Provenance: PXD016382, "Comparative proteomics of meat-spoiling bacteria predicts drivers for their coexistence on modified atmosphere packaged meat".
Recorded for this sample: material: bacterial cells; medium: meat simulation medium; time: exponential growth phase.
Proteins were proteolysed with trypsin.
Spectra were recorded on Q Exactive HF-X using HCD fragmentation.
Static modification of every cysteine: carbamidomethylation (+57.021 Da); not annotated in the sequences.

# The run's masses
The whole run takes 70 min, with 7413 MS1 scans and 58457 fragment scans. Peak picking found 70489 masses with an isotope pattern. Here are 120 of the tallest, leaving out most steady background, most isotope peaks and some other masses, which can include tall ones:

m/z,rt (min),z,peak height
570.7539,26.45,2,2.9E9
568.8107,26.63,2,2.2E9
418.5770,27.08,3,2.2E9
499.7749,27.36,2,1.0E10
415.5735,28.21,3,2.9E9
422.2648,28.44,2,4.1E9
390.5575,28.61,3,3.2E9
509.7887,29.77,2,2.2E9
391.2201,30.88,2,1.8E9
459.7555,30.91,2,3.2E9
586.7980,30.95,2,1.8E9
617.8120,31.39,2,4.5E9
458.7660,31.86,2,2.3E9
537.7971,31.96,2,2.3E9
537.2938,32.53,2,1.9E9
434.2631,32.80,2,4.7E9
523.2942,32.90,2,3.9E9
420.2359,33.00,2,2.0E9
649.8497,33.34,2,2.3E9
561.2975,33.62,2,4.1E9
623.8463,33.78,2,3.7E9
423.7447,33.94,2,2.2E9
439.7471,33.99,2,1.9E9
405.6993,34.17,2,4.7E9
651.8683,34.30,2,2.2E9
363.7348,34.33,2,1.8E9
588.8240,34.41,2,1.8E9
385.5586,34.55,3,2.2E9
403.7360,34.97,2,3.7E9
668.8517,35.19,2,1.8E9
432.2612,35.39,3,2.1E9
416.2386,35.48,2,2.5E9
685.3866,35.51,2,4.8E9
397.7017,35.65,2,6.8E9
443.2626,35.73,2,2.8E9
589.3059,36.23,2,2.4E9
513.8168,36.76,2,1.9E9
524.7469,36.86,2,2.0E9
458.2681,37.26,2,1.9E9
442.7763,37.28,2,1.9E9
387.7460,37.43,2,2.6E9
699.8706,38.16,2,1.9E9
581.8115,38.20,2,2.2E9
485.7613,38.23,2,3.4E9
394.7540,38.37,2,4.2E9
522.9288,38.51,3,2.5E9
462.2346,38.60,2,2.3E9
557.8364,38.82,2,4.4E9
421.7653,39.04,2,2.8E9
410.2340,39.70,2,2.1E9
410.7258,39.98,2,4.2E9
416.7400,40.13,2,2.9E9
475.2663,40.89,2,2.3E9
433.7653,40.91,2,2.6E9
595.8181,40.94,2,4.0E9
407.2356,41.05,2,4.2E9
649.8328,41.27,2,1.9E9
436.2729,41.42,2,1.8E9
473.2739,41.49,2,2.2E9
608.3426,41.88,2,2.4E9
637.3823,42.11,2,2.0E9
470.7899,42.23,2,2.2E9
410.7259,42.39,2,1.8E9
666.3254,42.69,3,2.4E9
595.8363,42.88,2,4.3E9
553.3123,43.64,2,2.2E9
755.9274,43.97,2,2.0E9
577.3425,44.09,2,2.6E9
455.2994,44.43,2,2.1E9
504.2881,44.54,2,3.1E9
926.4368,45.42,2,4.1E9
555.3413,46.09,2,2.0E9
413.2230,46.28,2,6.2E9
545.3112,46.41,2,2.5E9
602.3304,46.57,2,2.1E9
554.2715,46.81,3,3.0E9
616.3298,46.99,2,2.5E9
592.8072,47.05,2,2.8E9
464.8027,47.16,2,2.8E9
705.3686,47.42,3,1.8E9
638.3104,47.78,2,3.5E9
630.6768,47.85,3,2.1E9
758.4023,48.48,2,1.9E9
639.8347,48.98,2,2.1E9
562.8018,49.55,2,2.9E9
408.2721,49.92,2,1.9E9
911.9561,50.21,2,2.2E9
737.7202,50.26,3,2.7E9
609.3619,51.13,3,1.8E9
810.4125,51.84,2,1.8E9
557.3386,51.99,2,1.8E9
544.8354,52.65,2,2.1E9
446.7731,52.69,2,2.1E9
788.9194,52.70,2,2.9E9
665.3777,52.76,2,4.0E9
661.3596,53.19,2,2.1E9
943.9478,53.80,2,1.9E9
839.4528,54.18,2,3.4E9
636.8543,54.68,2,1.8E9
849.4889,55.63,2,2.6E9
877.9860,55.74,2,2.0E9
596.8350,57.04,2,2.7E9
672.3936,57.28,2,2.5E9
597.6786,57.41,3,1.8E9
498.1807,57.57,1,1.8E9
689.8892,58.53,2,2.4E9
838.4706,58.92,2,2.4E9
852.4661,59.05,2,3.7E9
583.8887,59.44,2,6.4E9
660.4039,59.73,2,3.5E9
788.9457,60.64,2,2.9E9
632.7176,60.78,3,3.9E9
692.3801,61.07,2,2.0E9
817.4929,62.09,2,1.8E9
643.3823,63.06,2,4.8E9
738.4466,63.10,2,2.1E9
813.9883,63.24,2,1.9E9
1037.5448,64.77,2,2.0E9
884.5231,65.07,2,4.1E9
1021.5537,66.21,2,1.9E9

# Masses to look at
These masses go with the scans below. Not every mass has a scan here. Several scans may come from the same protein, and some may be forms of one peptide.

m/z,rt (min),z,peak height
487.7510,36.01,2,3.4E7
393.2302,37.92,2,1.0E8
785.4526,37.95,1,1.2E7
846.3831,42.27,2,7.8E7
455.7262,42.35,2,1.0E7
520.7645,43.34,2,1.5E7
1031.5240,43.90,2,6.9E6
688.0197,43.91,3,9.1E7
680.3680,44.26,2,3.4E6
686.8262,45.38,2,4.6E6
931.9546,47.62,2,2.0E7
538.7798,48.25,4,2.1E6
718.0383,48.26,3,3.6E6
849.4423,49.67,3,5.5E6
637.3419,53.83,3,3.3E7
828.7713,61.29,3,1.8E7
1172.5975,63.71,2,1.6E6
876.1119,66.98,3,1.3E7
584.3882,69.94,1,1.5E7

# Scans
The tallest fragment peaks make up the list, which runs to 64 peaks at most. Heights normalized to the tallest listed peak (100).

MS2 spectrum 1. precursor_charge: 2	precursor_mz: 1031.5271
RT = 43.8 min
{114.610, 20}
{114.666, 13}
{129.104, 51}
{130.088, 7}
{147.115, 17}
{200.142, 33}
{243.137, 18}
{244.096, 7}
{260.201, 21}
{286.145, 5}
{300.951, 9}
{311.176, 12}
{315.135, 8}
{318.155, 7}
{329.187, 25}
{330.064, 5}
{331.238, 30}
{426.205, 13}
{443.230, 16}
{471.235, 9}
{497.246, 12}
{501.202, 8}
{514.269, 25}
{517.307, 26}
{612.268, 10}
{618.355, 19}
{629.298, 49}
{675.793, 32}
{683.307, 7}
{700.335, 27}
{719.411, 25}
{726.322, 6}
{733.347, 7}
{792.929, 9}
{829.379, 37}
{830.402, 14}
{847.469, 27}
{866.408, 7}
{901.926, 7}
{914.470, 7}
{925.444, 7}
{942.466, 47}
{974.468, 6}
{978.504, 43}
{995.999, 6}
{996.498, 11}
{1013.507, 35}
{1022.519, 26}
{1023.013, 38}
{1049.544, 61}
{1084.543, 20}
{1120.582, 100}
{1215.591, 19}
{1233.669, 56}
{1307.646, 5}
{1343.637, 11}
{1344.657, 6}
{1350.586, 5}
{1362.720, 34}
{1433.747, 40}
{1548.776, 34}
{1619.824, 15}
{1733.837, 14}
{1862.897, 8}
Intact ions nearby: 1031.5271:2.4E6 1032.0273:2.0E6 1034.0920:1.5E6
Plausible peptides:
* AKENADAEIAAMQTTGEAIK [confident]
Annotation: 1120.58 is y11; 1049.54 is y10; 1233.67 is y12; 129.10 is y1-H2O; 629.30 is b6; 942.47 is b9; 978.50 is y9; 1433.75 is y14; 1023.01 is parent-NH3++; 829.38 is b8; 1013.51 is b10; 1548.78 is y15; 1362.72 is y13; 200.14 is b2; 331.24 is y3; 700.34 is b7; 847.47 is y8; 1022.52 is parent-H2O++; 517.31 is y5; 514.27 is b5; 329.19 is b3; 260.20 is y2; 1084.54 is b11; 618.36 is y6; 1215.59 is b12; 243.14 is internal EI; 147.12 is y1; 443.23 is b4; 1619.82 is y16; 426.21 is b4-NH3; 311.18 is b3-H2O; 497.25 is b5-NH3; 996.50 is y19++ 13C; 1343.64 is b13; 612.27 is b6-NH3; 315.14 is internal ENA; 1862.90 is y18; 130.09 is y1-NH3; 925.44 is b9-NH3; 901.93 is b18++; 866.41 is b17++; 683.31 is b7-NH3; 244.10 is internal EN; 914.47 is a9; 996.00 is y19++

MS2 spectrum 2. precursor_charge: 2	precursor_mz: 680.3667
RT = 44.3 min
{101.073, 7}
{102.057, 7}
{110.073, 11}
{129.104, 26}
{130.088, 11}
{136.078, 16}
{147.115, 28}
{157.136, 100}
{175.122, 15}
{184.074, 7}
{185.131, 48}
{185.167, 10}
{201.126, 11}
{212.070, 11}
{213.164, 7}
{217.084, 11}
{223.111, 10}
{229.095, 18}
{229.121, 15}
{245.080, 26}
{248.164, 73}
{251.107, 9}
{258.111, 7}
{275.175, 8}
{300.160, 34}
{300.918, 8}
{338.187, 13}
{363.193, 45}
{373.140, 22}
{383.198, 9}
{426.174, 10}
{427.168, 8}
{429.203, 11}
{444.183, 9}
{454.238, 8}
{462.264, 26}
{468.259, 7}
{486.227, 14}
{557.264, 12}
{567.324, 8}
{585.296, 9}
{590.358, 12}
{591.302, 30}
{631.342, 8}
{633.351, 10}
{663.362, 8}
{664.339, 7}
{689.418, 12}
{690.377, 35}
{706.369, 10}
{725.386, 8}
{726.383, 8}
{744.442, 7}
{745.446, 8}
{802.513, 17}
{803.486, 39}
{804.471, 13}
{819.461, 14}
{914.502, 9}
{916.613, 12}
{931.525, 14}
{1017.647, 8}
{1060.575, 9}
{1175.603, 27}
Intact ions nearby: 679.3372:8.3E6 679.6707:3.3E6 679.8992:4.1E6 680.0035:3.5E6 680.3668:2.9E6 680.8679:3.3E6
Plausible peptides:
* ALDEQLVEVN[Deamidated]TK [confident]
Annotation: 157.14 is a2; 248.16 is y2; 185.13 is b2; 363.19 is y3; 690.38 is y6; 300.16 is b3; 591.30 is y5; 147.12 is y1; 1175.60 is y10; 245.08 is internal DE; 462.26 is y4; 129.10 is y1-H2O; 373.14 is internal DEQ; 229.12 is internal LD; 486.23 is internal LDEQ; 931.53 is y8; 557.26 is b5; 201.13 is internal LD-CO; 429.20 is b4; 217.08 is internal N[Deamidated]T; 130.09 is y1-NH3; 185.17 is internal LV-CO; 1060.58 is y9; 914.50 is y8-NH3; 213.16 is internal LV; 101.07 is imm. Q; 258.11 is internal EQ; 102.06 is imm. E

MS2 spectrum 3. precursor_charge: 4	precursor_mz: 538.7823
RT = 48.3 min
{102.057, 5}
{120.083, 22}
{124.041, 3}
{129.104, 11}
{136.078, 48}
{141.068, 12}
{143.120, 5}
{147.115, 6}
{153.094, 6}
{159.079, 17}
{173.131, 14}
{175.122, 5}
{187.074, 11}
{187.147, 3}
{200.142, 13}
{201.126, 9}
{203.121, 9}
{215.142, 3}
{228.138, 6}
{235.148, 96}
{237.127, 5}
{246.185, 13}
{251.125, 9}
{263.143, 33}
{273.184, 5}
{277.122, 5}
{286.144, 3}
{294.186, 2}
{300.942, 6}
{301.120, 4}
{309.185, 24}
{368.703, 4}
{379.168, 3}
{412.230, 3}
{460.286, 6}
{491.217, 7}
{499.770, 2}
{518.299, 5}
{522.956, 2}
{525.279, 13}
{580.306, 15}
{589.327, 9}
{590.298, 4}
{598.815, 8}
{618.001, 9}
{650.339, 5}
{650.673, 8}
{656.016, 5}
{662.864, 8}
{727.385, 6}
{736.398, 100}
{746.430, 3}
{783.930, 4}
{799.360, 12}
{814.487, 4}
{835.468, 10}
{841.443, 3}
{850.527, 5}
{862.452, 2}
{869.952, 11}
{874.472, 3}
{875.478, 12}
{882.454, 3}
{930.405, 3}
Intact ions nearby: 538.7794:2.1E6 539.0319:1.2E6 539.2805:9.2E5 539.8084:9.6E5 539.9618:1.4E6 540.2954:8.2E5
Plausible peptides:
* GENLGDLEKFPEYDTLRR [confident]
Annotation: 136.08 is imm. Y; 120.08 is imm. F; 159.08 is a2; 580.31 is y14+++; 525.28 is y8++; 869.95 is y14++; 187.07 is b2; 618.00 is y15+++; 598.82 is y9++; 662.86 is y10++; 727.39 is y11++; 656.02 is y16+++; 102.06 is imm. E; 175.12 is y1; 273.18 is y4++; 301.12 is b3; 783.93 is y12++; 590.30 is y9-NH3++; 412.23 is y6++; 841.44 is y13++; 286.14 is internal LGD; 522.96 is y12+++

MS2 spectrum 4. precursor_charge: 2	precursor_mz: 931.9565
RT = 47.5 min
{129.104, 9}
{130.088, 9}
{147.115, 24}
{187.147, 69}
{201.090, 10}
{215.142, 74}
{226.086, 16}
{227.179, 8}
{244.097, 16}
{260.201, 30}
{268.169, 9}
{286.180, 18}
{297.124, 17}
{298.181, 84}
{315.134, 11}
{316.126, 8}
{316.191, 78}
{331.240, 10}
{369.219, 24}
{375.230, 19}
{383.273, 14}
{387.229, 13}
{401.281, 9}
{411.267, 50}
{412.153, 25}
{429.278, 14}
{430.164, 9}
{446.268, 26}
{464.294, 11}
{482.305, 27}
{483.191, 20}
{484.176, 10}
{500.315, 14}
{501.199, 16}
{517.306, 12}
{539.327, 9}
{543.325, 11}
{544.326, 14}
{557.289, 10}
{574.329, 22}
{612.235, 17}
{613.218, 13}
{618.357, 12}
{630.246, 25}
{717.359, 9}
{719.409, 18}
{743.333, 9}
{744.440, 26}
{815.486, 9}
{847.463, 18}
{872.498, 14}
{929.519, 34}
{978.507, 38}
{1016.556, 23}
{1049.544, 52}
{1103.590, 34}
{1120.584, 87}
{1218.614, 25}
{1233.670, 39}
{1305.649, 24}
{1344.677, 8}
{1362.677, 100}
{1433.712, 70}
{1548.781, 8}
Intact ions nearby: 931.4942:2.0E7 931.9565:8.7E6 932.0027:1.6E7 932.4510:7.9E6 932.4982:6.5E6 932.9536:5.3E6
Against scan 1, the neutral mass is about 199.14 Da lighter. The peaks in common include scan 1's y5, y6, y8, y9, y10, y11, y12 and y15. Shifted by that mass: that scan's b4 to 244.10 (b2 here), b5 to 315.13 (b3 here), b6 to 430.16 (b4 here), b7 to 501.20 (b5 here), b8 to 630.25 (b6 here).
Plausible peptides:
* ENADAEIAAMQTTGEAIK [confident]
Annotation: 1120.58 is y11; 1049.54 is y10; 1233.67 is y12; 978.51 is y9; 260.20 is y2; 630.25 is b6; 412.15 is b4-H2O; 147.12 is y1; 483.19 is b5-H2O; 719.41 is y7; 847.46 is y8; 297.12 is b3-H2O; 612.24 is b6-H2O; 244.10 is b2; 226.09 is b2-H2O; 501.20 is b5; 613.22 is b6-NH3; 517.31 is y5; 618.36 is y6; 315.13 is b3; 331.24 is y3; 484.18 is b5-NH3; 201.09 is internal AE; 430.16 is b4; 743.33 is b7; 130.09 is y1-NH3; 129.10 is y1-H2O; 1548.78 is y15
Apparently also in the isolation window: TLTIAGSDSSGGAGIQADLK (2+), giving 215.14 is b2; 316.19 is b3; 375.23 is y3; 429.28 is b4; 446.27 is y4; 500.32 is b5; 574.33 is y5; 744.44 is y7; 872.50 is y9; 929.52 is y10; 1016.56 is y11; 1103.59 is y12; 1218.61 is y13; 1305.65 is y14; 1362.68 is y15; 1433.71 is y16

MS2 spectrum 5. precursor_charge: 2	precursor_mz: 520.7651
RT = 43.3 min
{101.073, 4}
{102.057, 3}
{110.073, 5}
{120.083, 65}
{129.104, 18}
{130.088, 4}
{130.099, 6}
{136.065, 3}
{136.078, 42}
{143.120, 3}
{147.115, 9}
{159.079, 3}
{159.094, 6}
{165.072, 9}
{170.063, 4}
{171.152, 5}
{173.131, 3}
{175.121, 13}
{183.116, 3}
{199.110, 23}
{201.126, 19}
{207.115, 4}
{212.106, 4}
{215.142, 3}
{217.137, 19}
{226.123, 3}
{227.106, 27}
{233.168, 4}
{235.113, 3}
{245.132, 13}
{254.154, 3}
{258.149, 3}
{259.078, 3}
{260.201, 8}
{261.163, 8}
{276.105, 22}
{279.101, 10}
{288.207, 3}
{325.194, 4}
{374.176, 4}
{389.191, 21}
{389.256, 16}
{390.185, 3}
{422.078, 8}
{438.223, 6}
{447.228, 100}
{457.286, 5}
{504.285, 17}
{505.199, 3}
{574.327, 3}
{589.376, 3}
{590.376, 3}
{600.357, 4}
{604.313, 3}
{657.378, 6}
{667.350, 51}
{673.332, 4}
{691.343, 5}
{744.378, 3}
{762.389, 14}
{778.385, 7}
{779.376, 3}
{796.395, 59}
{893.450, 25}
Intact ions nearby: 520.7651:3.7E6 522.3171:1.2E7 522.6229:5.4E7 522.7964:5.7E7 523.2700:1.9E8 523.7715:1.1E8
Plausible peptides:
* FPEYDTLR [confident]
Annotation: 447.23 is y7++; 120.08 is imm. F; 796.40 is y6; 667.35 is y5; 136.08 is imm. Y; 227.11 is internal PE; 893.45 is y7; 199.11 is internal PE-CO; 217.14 is a2; 504.29 is y4; 389.26 is y3; 175.12 is y1; 245.13 is b2; 279.10 is internal YD; 778.39 is y6-H2O; 438.22 is y7-H2O++; 374.18 is b3; 505.20 is internal PEYD; 215.14 is internal TL; 102.06 is imm. E; 288.21 is y2; 390.19 is y6-NH3++

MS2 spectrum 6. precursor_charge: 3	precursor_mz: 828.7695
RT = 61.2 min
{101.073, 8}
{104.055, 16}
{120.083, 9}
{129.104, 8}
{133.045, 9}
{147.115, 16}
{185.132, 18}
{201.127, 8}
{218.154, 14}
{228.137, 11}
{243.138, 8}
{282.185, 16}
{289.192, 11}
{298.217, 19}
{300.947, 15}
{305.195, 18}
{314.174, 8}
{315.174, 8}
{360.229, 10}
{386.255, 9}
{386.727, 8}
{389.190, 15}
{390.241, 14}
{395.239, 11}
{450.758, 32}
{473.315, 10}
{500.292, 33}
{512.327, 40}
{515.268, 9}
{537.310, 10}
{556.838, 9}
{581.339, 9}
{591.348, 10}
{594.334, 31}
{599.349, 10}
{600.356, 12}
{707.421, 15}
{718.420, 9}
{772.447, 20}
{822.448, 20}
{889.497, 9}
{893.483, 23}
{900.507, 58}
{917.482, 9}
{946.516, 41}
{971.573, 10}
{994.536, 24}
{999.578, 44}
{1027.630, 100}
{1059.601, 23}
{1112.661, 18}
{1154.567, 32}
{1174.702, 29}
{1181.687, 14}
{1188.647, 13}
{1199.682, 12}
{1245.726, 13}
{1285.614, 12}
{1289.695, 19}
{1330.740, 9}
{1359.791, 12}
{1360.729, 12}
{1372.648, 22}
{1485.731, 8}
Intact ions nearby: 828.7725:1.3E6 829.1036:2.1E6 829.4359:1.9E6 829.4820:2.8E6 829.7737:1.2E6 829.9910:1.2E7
Plausible peptides:
* RLELPYQVLSMCTADLGFTAAK [confident]
Annotation: 900.51 is b7; 999.58 is b8; 512.33 is b4; 500.29 is b8++; 450.76 is b7++; 1154.57 is y11; 594.33 is y6; 994.54 is y10; 893.48 is y9; 1372.65 is y13; 822.45 is y8; 772.45 is b6; 1112.66 is b9; 305.20 is b5++; 104.06 is imm. M; 147.12 is y1; 389.19 is internal PYQ; 707.42 is y7; 1181.69 is b10-H2O; 218.15 is y2; 390.24 is y4; 1285.61 is y12; 600.36 is b10++; 289.19 is y3; 228.14 is internal QV; 591.35 is b10-H2O++; 537.31 is y5; 556.84 is b9++; 120.08 is imm. F; 1330.74 is b11; 133.05 is imm. C(cam); 243.14 is internal LE; 386.73 is b6++; 201.13 is y2-NH3; 129.10 is y1-H2O; 1485.73 is y14; 101.07 is imm. Q
Apparently also in the isolation window: LALATELGADMVINVK (2+), giving 185.13 is b2; 298.22 is b3; 360.23 is y3; 473.32 is y4; 599.35 is b6; 889.50 is y8; 946.52 is y9; 1059.60 is y10; 1188.65 is y11; 1289.70 is y12; 1360.73 is y13

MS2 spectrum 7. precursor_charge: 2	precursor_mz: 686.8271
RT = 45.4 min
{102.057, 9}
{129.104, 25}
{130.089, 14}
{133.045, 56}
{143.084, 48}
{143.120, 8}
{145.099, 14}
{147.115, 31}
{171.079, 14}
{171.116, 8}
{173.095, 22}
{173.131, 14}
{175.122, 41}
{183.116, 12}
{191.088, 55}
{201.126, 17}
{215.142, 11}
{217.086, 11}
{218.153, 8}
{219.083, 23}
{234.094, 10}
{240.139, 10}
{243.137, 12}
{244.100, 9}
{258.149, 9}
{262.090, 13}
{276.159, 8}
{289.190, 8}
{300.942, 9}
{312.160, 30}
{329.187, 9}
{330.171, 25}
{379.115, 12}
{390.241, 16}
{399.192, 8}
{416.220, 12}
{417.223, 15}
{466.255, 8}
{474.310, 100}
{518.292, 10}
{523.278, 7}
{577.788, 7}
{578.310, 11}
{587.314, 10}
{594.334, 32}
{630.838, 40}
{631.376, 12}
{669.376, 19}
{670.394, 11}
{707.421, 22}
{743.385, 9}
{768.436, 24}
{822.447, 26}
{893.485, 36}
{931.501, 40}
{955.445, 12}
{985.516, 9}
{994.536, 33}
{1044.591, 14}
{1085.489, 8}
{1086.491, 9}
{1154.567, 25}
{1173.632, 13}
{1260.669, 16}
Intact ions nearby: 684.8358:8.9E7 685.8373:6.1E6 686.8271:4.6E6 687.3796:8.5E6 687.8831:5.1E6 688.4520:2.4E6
Compared with scan 6, this peptide measures about 1111.65 Da lighter. The peaks in common include that scan's y3, y4, y6, y7, y8, y9, y10 and y11.
Plausible peptides:
* SMCTADLGFTAAK [confident]
Annotation: 133.05 is imm. C(cam); 191.09 is a2; 893.49 is y9; 994.54 is y10; 594.33 is y6; 147.12 is y1; 822.45 is y8; 129.10 is y1-H2O; 1154.57 is y11; 219.08 is b2; 707.42 is y7; 201.13 is y2-NH3; 390.24 is y4; 130.09 is y1-NH3; 379.12 is b3; 218.15 is y2; 289.19 is y3; 577.79 is y11++

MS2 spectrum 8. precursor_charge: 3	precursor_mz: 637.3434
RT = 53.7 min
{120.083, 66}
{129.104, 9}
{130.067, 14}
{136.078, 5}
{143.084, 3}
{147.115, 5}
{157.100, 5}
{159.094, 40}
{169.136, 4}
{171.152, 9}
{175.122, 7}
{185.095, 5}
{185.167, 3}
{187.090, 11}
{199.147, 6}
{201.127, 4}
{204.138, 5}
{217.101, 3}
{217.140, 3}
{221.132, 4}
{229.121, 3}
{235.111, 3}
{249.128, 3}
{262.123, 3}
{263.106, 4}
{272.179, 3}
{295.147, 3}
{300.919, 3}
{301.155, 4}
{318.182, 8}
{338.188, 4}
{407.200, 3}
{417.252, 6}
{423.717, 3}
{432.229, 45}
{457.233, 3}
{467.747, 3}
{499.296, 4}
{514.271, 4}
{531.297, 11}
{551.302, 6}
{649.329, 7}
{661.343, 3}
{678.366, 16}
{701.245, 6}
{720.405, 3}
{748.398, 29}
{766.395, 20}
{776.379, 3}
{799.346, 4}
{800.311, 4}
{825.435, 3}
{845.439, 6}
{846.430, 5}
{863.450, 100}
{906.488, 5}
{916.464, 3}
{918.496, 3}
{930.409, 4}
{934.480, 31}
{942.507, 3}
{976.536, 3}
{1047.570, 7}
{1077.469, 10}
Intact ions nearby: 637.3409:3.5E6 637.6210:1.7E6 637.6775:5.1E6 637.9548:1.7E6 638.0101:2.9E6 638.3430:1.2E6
Plausible peptides:
* KYDIEVWIPSQNVYR [confident]
Annotation: 863.45 is y7; 432.23 is y7++; 159.09 is imm. W; 934.48 is b7; 748.40 is b6; 766.40 is y6; 1047.57 is b8; 175.12 is y1; 649.33 is b5; 845.44 is y7-H2O; 551.30 is y4; 846.43 is y7-NH3; 906.49 is a7; 136.08 is imm. Y; 157.10 is internal PS-CO; 185.10 is internal PS; 201.13 is internal DI-CO; 338.19 is y2; 976.54 is y8; 720.41 is a6; 457.23 is internal DIEV; 407.20 is b3; 467.75 is b7++; 916.46 is b7-H2O; 229.12 is internal DI; 423.72 is y7-NH3++

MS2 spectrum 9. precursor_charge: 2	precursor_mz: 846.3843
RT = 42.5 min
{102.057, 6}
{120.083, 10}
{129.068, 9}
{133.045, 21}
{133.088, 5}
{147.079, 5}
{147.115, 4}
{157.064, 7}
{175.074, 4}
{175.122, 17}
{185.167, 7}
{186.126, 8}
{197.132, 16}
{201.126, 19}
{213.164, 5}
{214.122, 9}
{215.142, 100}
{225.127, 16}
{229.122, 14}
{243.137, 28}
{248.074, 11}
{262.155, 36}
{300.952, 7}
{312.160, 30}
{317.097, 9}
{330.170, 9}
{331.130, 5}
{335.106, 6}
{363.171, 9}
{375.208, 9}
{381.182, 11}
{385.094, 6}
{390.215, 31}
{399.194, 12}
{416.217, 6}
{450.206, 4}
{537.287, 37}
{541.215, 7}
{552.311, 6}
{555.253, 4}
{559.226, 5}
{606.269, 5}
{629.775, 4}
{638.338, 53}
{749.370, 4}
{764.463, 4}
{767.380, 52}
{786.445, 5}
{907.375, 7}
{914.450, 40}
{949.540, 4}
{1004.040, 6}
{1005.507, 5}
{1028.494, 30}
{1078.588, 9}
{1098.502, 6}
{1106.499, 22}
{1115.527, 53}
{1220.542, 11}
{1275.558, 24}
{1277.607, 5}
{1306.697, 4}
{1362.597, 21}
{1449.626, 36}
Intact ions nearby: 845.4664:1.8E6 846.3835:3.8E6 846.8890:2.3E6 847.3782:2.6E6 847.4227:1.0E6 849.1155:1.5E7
Plausible peptides:
* EISSCSNFETFQSR [confident]
Annotation: 215.14 is a2; 1115.53 is y9; 638.34 is y5; 767.38 is y6; 914.45 is y7; 537.29 is y4; 262.16 is y2; 1449.63 is y12; 390.22 is y3; 312.16 is b3-H2O; 1028.49 is y8; 243.14 is b2; 1275.56 is y10; 1362.60 is y11; 133.05 is imm. C(cam); 201.13 is internal IS; 175.12 is y1; 225.13 is b2-H2O; 399.19 is b4-H2O; 248.07 is internal SC; 120.08 is imm. F; 317.10 is internal SSC-H2O; 363.17 is internal FQS; 330.17 is b3; 907.38 is b8-H2O; 157.06 is internal SS-H2O; 335.11 is internal SSC; 1098.50 is y9-NH3; 102.06 is a1; 559.23 is b5-H2O; 147.08 is internal SS-CO; 175.07 is internal SS; 629.78 is y10-NH3++; 749.37 is y6-H2O

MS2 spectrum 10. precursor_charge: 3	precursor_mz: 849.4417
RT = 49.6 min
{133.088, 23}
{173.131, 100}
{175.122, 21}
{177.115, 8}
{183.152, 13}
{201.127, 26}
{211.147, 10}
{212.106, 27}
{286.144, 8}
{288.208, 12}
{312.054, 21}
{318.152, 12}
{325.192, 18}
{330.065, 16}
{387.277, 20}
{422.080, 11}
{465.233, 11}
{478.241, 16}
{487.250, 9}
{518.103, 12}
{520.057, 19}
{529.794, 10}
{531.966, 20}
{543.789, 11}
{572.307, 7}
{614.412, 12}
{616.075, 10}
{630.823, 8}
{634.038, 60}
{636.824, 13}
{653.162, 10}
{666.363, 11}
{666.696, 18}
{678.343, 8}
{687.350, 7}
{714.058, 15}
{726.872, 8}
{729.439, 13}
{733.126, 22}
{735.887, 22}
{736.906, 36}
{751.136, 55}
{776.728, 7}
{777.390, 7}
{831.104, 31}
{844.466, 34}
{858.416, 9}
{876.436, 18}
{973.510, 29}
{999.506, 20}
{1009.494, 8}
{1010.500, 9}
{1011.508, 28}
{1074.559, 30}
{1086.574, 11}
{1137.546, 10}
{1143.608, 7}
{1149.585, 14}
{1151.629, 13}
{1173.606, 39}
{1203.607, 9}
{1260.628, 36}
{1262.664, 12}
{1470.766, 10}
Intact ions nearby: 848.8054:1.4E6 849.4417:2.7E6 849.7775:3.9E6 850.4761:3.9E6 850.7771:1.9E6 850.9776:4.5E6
Plausible peptides:
* SIPNIPHESTPIGETEDDNIVIR [confident]
Annotation: 173.13 is a2; 1173.61 is b11; 1260.63 is y11; 844.47 is y7; 1074.56 is y9; 973.51 is y8; 1011.51 is y18++; 212.11 is internal PN; 201.13 is b2; 735.89 is y13++; 175.12 is y1; 387.28 is y3; 325.19 is internal IPN; 729.44 is y6; 183.15 is internal IP-CO; 614.41 is y5; 288.21 is y2; 211.15 is internal IP; 1470.77 is y13; 1203.61 is y10; 286.14 is internal STP; 630.82 is y11++

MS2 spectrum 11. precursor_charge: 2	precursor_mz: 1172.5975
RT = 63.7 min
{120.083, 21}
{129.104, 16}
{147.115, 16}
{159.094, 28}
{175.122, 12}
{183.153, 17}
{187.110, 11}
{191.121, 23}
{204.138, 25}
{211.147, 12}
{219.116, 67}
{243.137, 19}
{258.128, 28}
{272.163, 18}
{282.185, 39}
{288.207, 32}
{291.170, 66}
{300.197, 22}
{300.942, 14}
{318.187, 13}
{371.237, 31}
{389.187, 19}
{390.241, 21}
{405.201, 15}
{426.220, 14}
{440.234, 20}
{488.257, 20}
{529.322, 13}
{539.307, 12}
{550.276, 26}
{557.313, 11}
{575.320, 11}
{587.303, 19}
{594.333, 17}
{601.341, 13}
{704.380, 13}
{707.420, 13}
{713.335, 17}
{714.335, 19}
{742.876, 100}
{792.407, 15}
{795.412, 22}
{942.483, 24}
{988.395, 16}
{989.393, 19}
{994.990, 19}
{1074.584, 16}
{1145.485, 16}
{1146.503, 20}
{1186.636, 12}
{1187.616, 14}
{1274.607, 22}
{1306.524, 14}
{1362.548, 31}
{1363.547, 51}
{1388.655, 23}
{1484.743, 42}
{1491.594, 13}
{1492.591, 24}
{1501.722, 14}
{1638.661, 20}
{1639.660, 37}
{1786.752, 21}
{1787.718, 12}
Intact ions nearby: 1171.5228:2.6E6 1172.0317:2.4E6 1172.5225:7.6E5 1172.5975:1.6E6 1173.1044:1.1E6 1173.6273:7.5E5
Relative to scan 6, this peptide measures about 140.11 Da lighter. Recurring here: that scan's y1, y4, y6 and y7.
Plausible peptides:
* LELPYQVLSM[Oxidation]CTADLGFTAAK [probable]
Annotation: 120.08 is imm. F; 390.24 is y4; 994.99 is y18++; 243.14 is b2; 272.16 is y3-NH3; 594.33 is y6; 129.10 is y1-H2O; 147.12 is y1; 1501.72 is y14; 707.42 is y7
Apparently also in the isolation window: VSIAWFFEGCGVCDYCVSGK (2+), giving 187.11 is b2; 204.14 is y2; 291.17 is y3; 300.20 is b3; 371.24 is b4; 550.28 is y5; 557.31 is b5; 713.34 is y6; 988.40 is y8

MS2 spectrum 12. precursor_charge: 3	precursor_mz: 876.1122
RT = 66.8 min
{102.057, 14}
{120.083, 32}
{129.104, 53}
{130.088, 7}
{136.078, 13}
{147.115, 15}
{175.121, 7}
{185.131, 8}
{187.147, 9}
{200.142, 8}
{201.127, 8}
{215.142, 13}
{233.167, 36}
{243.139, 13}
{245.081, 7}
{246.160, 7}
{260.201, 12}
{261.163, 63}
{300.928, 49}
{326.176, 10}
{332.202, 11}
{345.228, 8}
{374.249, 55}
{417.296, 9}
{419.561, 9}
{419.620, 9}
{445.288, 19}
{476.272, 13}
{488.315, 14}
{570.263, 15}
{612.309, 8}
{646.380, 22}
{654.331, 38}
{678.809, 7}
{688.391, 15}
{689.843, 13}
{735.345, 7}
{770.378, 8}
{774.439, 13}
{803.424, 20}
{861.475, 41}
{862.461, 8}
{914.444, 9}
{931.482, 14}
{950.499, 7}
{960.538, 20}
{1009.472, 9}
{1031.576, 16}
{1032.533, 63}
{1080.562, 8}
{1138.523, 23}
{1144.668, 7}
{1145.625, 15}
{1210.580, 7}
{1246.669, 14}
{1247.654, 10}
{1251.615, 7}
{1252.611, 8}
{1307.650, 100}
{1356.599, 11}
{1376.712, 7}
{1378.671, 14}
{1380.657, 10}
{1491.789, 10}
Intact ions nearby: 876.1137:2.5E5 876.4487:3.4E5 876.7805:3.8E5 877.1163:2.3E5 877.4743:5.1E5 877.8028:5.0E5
Plausible peptides:
* FAKPEDSYAELETLTQDAEDILK [confident]
Annotation: 1032.53 is y9; 129.10 is y1-H2O; 120.08 is imm. F; 1138.52 is b10; 803.42 is y7; 1145.63 is y10; 147.12 is y1; 688.39 is y6; 1246.67 is y11; 102.06 is imm. E; 931.48 is y8; 488.32 is y4; 136.08 is imm. Y; 260.20 is y2; 1380.66 is b12; 187.15 is y3++; 1009.47 is b9; 1252.61 is b11 13C; 130.09 is y1-NH3; 1251.62 is b11

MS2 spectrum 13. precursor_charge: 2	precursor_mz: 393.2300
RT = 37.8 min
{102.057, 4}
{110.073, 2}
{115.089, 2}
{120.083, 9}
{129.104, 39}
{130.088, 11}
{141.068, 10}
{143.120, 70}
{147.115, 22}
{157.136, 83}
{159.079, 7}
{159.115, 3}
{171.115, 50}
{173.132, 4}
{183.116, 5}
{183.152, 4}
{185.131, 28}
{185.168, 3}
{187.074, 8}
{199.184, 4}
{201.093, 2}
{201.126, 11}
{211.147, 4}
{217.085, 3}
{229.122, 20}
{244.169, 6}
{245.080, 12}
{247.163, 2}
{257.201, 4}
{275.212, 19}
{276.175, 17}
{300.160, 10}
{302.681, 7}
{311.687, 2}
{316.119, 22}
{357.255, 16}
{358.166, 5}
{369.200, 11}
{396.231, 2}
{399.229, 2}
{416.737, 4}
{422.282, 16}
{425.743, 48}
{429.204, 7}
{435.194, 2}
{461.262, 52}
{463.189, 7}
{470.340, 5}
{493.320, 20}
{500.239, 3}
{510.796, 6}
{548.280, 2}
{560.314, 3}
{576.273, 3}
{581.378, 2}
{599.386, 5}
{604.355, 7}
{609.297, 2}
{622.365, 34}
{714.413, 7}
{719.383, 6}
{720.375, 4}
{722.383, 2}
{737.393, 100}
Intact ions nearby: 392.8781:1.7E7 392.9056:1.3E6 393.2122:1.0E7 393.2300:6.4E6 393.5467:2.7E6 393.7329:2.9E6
Plausible peptides:
* ADELPIK [probable]
Annotation: 129.10 is y1-H2O; 147.12 is y1; 316.12 is b3; 357.26 is y3; 130.09 is y1-NH3; 187.07 is b2; 714.41 is y6; 429.20 is b4; 159.08 is a2; 599.39 is y5; 470.34 is y4; 102.06 is imm. E; 581.38 is y5-H2O

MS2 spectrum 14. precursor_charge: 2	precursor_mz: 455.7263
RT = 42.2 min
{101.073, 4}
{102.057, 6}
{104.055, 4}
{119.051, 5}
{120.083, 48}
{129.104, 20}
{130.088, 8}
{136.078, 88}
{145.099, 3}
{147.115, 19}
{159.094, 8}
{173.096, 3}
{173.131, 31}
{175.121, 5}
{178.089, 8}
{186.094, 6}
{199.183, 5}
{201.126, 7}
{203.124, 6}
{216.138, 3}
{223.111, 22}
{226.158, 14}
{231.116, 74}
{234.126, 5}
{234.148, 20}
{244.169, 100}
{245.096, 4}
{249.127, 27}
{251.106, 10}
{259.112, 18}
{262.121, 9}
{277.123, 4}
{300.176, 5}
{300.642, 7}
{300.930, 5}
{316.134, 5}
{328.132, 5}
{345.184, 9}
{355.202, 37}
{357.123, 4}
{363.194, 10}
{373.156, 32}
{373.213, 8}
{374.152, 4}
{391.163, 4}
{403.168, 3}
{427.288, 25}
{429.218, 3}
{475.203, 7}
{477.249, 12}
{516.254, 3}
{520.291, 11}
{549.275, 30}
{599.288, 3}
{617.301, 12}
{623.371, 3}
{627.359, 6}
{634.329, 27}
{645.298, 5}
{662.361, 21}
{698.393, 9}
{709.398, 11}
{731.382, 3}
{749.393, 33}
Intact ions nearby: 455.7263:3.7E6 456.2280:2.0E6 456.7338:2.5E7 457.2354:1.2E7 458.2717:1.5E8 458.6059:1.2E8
Plausible peptides:
* EFNFEPK [confident]
Annotation: 244.17 is y2; 120.08 is imm. F; 355.20 is y3-H2O; 373.16 is b3-H2O; 249.13 is a2; 634.33 is y5; 129.10 is y1-H2O; 147.12 is y1; 259.11 is b2-H2O; 226.16 is y2-H2O; 617.30 is y5-NH3; 520.29 is y4; 373.21 is y3; 130.09 is y1-NH3; 102.06 is a1; 277.12 is b2; 391.16 is b3

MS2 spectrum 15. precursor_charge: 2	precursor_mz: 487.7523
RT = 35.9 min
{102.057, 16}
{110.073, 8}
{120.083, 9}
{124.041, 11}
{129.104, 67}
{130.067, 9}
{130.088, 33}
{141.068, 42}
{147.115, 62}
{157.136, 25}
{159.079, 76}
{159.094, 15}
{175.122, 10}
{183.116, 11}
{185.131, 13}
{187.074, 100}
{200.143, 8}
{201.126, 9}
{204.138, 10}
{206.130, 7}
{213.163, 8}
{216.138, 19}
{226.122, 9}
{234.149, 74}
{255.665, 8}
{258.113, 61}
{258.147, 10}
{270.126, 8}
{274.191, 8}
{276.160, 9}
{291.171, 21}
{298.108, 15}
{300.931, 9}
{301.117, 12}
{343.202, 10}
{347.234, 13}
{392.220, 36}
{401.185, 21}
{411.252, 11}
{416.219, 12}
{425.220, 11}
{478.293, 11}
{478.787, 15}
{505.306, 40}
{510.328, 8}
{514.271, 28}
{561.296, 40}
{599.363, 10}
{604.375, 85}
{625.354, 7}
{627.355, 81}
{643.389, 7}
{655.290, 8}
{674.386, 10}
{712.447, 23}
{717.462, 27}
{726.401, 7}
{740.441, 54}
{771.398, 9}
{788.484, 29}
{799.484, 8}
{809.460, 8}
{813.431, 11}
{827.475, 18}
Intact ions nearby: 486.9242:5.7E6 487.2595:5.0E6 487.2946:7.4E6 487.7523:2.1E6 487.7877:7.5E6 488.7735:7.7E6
Plausible peptides:
* GENLGDLEK [confident]
Annotation: 187.07 is b2; 159.08 is a2; 129.10 is y1-H2O; 147.12 is y1; 561.30 is y5; 130.09 is y1-NH3; 102.06 is imm. E; 301.12 is b3; 674.39 is y6; 258.15 is y2-H2O; 771.40 is y7-NH3; 276.16 is y2
Apparently also in the isolation window: VGTM[Oxidation]GALSTDVHVR (3+), giving 175.12 is y1; 274.19 is y2; 411.25 is y3; 625.35 is y5; 726.40 is y6; 813.43 is y7

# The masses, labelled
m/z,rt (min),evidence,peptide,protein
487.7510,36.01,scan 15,GENLGDLEK,serS
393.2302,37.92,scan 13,ADELPIK,serS
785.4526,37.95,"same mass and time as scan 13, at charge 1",ADELPIK,serS
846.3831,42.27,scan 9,EISSCSNFETFQSR,serS
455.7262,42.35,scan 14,EFNFEPK,serS
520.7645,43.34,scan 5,FPEYDTLR,serS
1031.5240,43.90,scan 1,AKENADAEIAAMQTTGEAIK,serS
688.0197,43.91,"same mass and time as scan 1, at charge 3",AKENADAEIAAMQTTGEAIK,serS
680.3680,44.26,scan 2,ALDEQLVEVN[Deamidated]TK,serS
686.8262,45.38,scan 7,SMCTADLGFTAAK,serS
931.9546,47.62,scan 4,ENADAEIAAMQTTGEAIK,serS
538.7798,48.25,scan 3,GENLGDLEKFPEYDTLRR,serS
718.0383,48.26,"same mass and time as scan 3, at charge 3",GENLGDLEKFPEYDTLRR,serS
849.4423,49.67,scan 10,SIPNIPHESTPIGETEDDNIVIR,serS
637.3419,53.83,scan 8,KYDIEVWIPSQNVYR,serS
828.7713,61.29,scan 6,RLELPYQVLSMCTADLGFTAAK,serS
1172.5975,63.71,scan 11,LELPYQVLSM[Oxidation]CTADLGFTAAK,serS
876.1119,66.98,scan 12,FAKPEDSYAELETLTQDAEDILK,serS
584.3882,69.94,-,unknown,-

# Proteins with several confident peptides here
- Scans 1, 2, 3, 4, 5, 6, 7, 8, 9, 10, 11, 12, 13, 14 and 15: 15 peptides of Serine--tRNA ligase (serS, A0A1D2L135). These scans cover residues 22-39, 65-96, 103-125, 132-138, 247-253 and 289-362 of its 424 residues.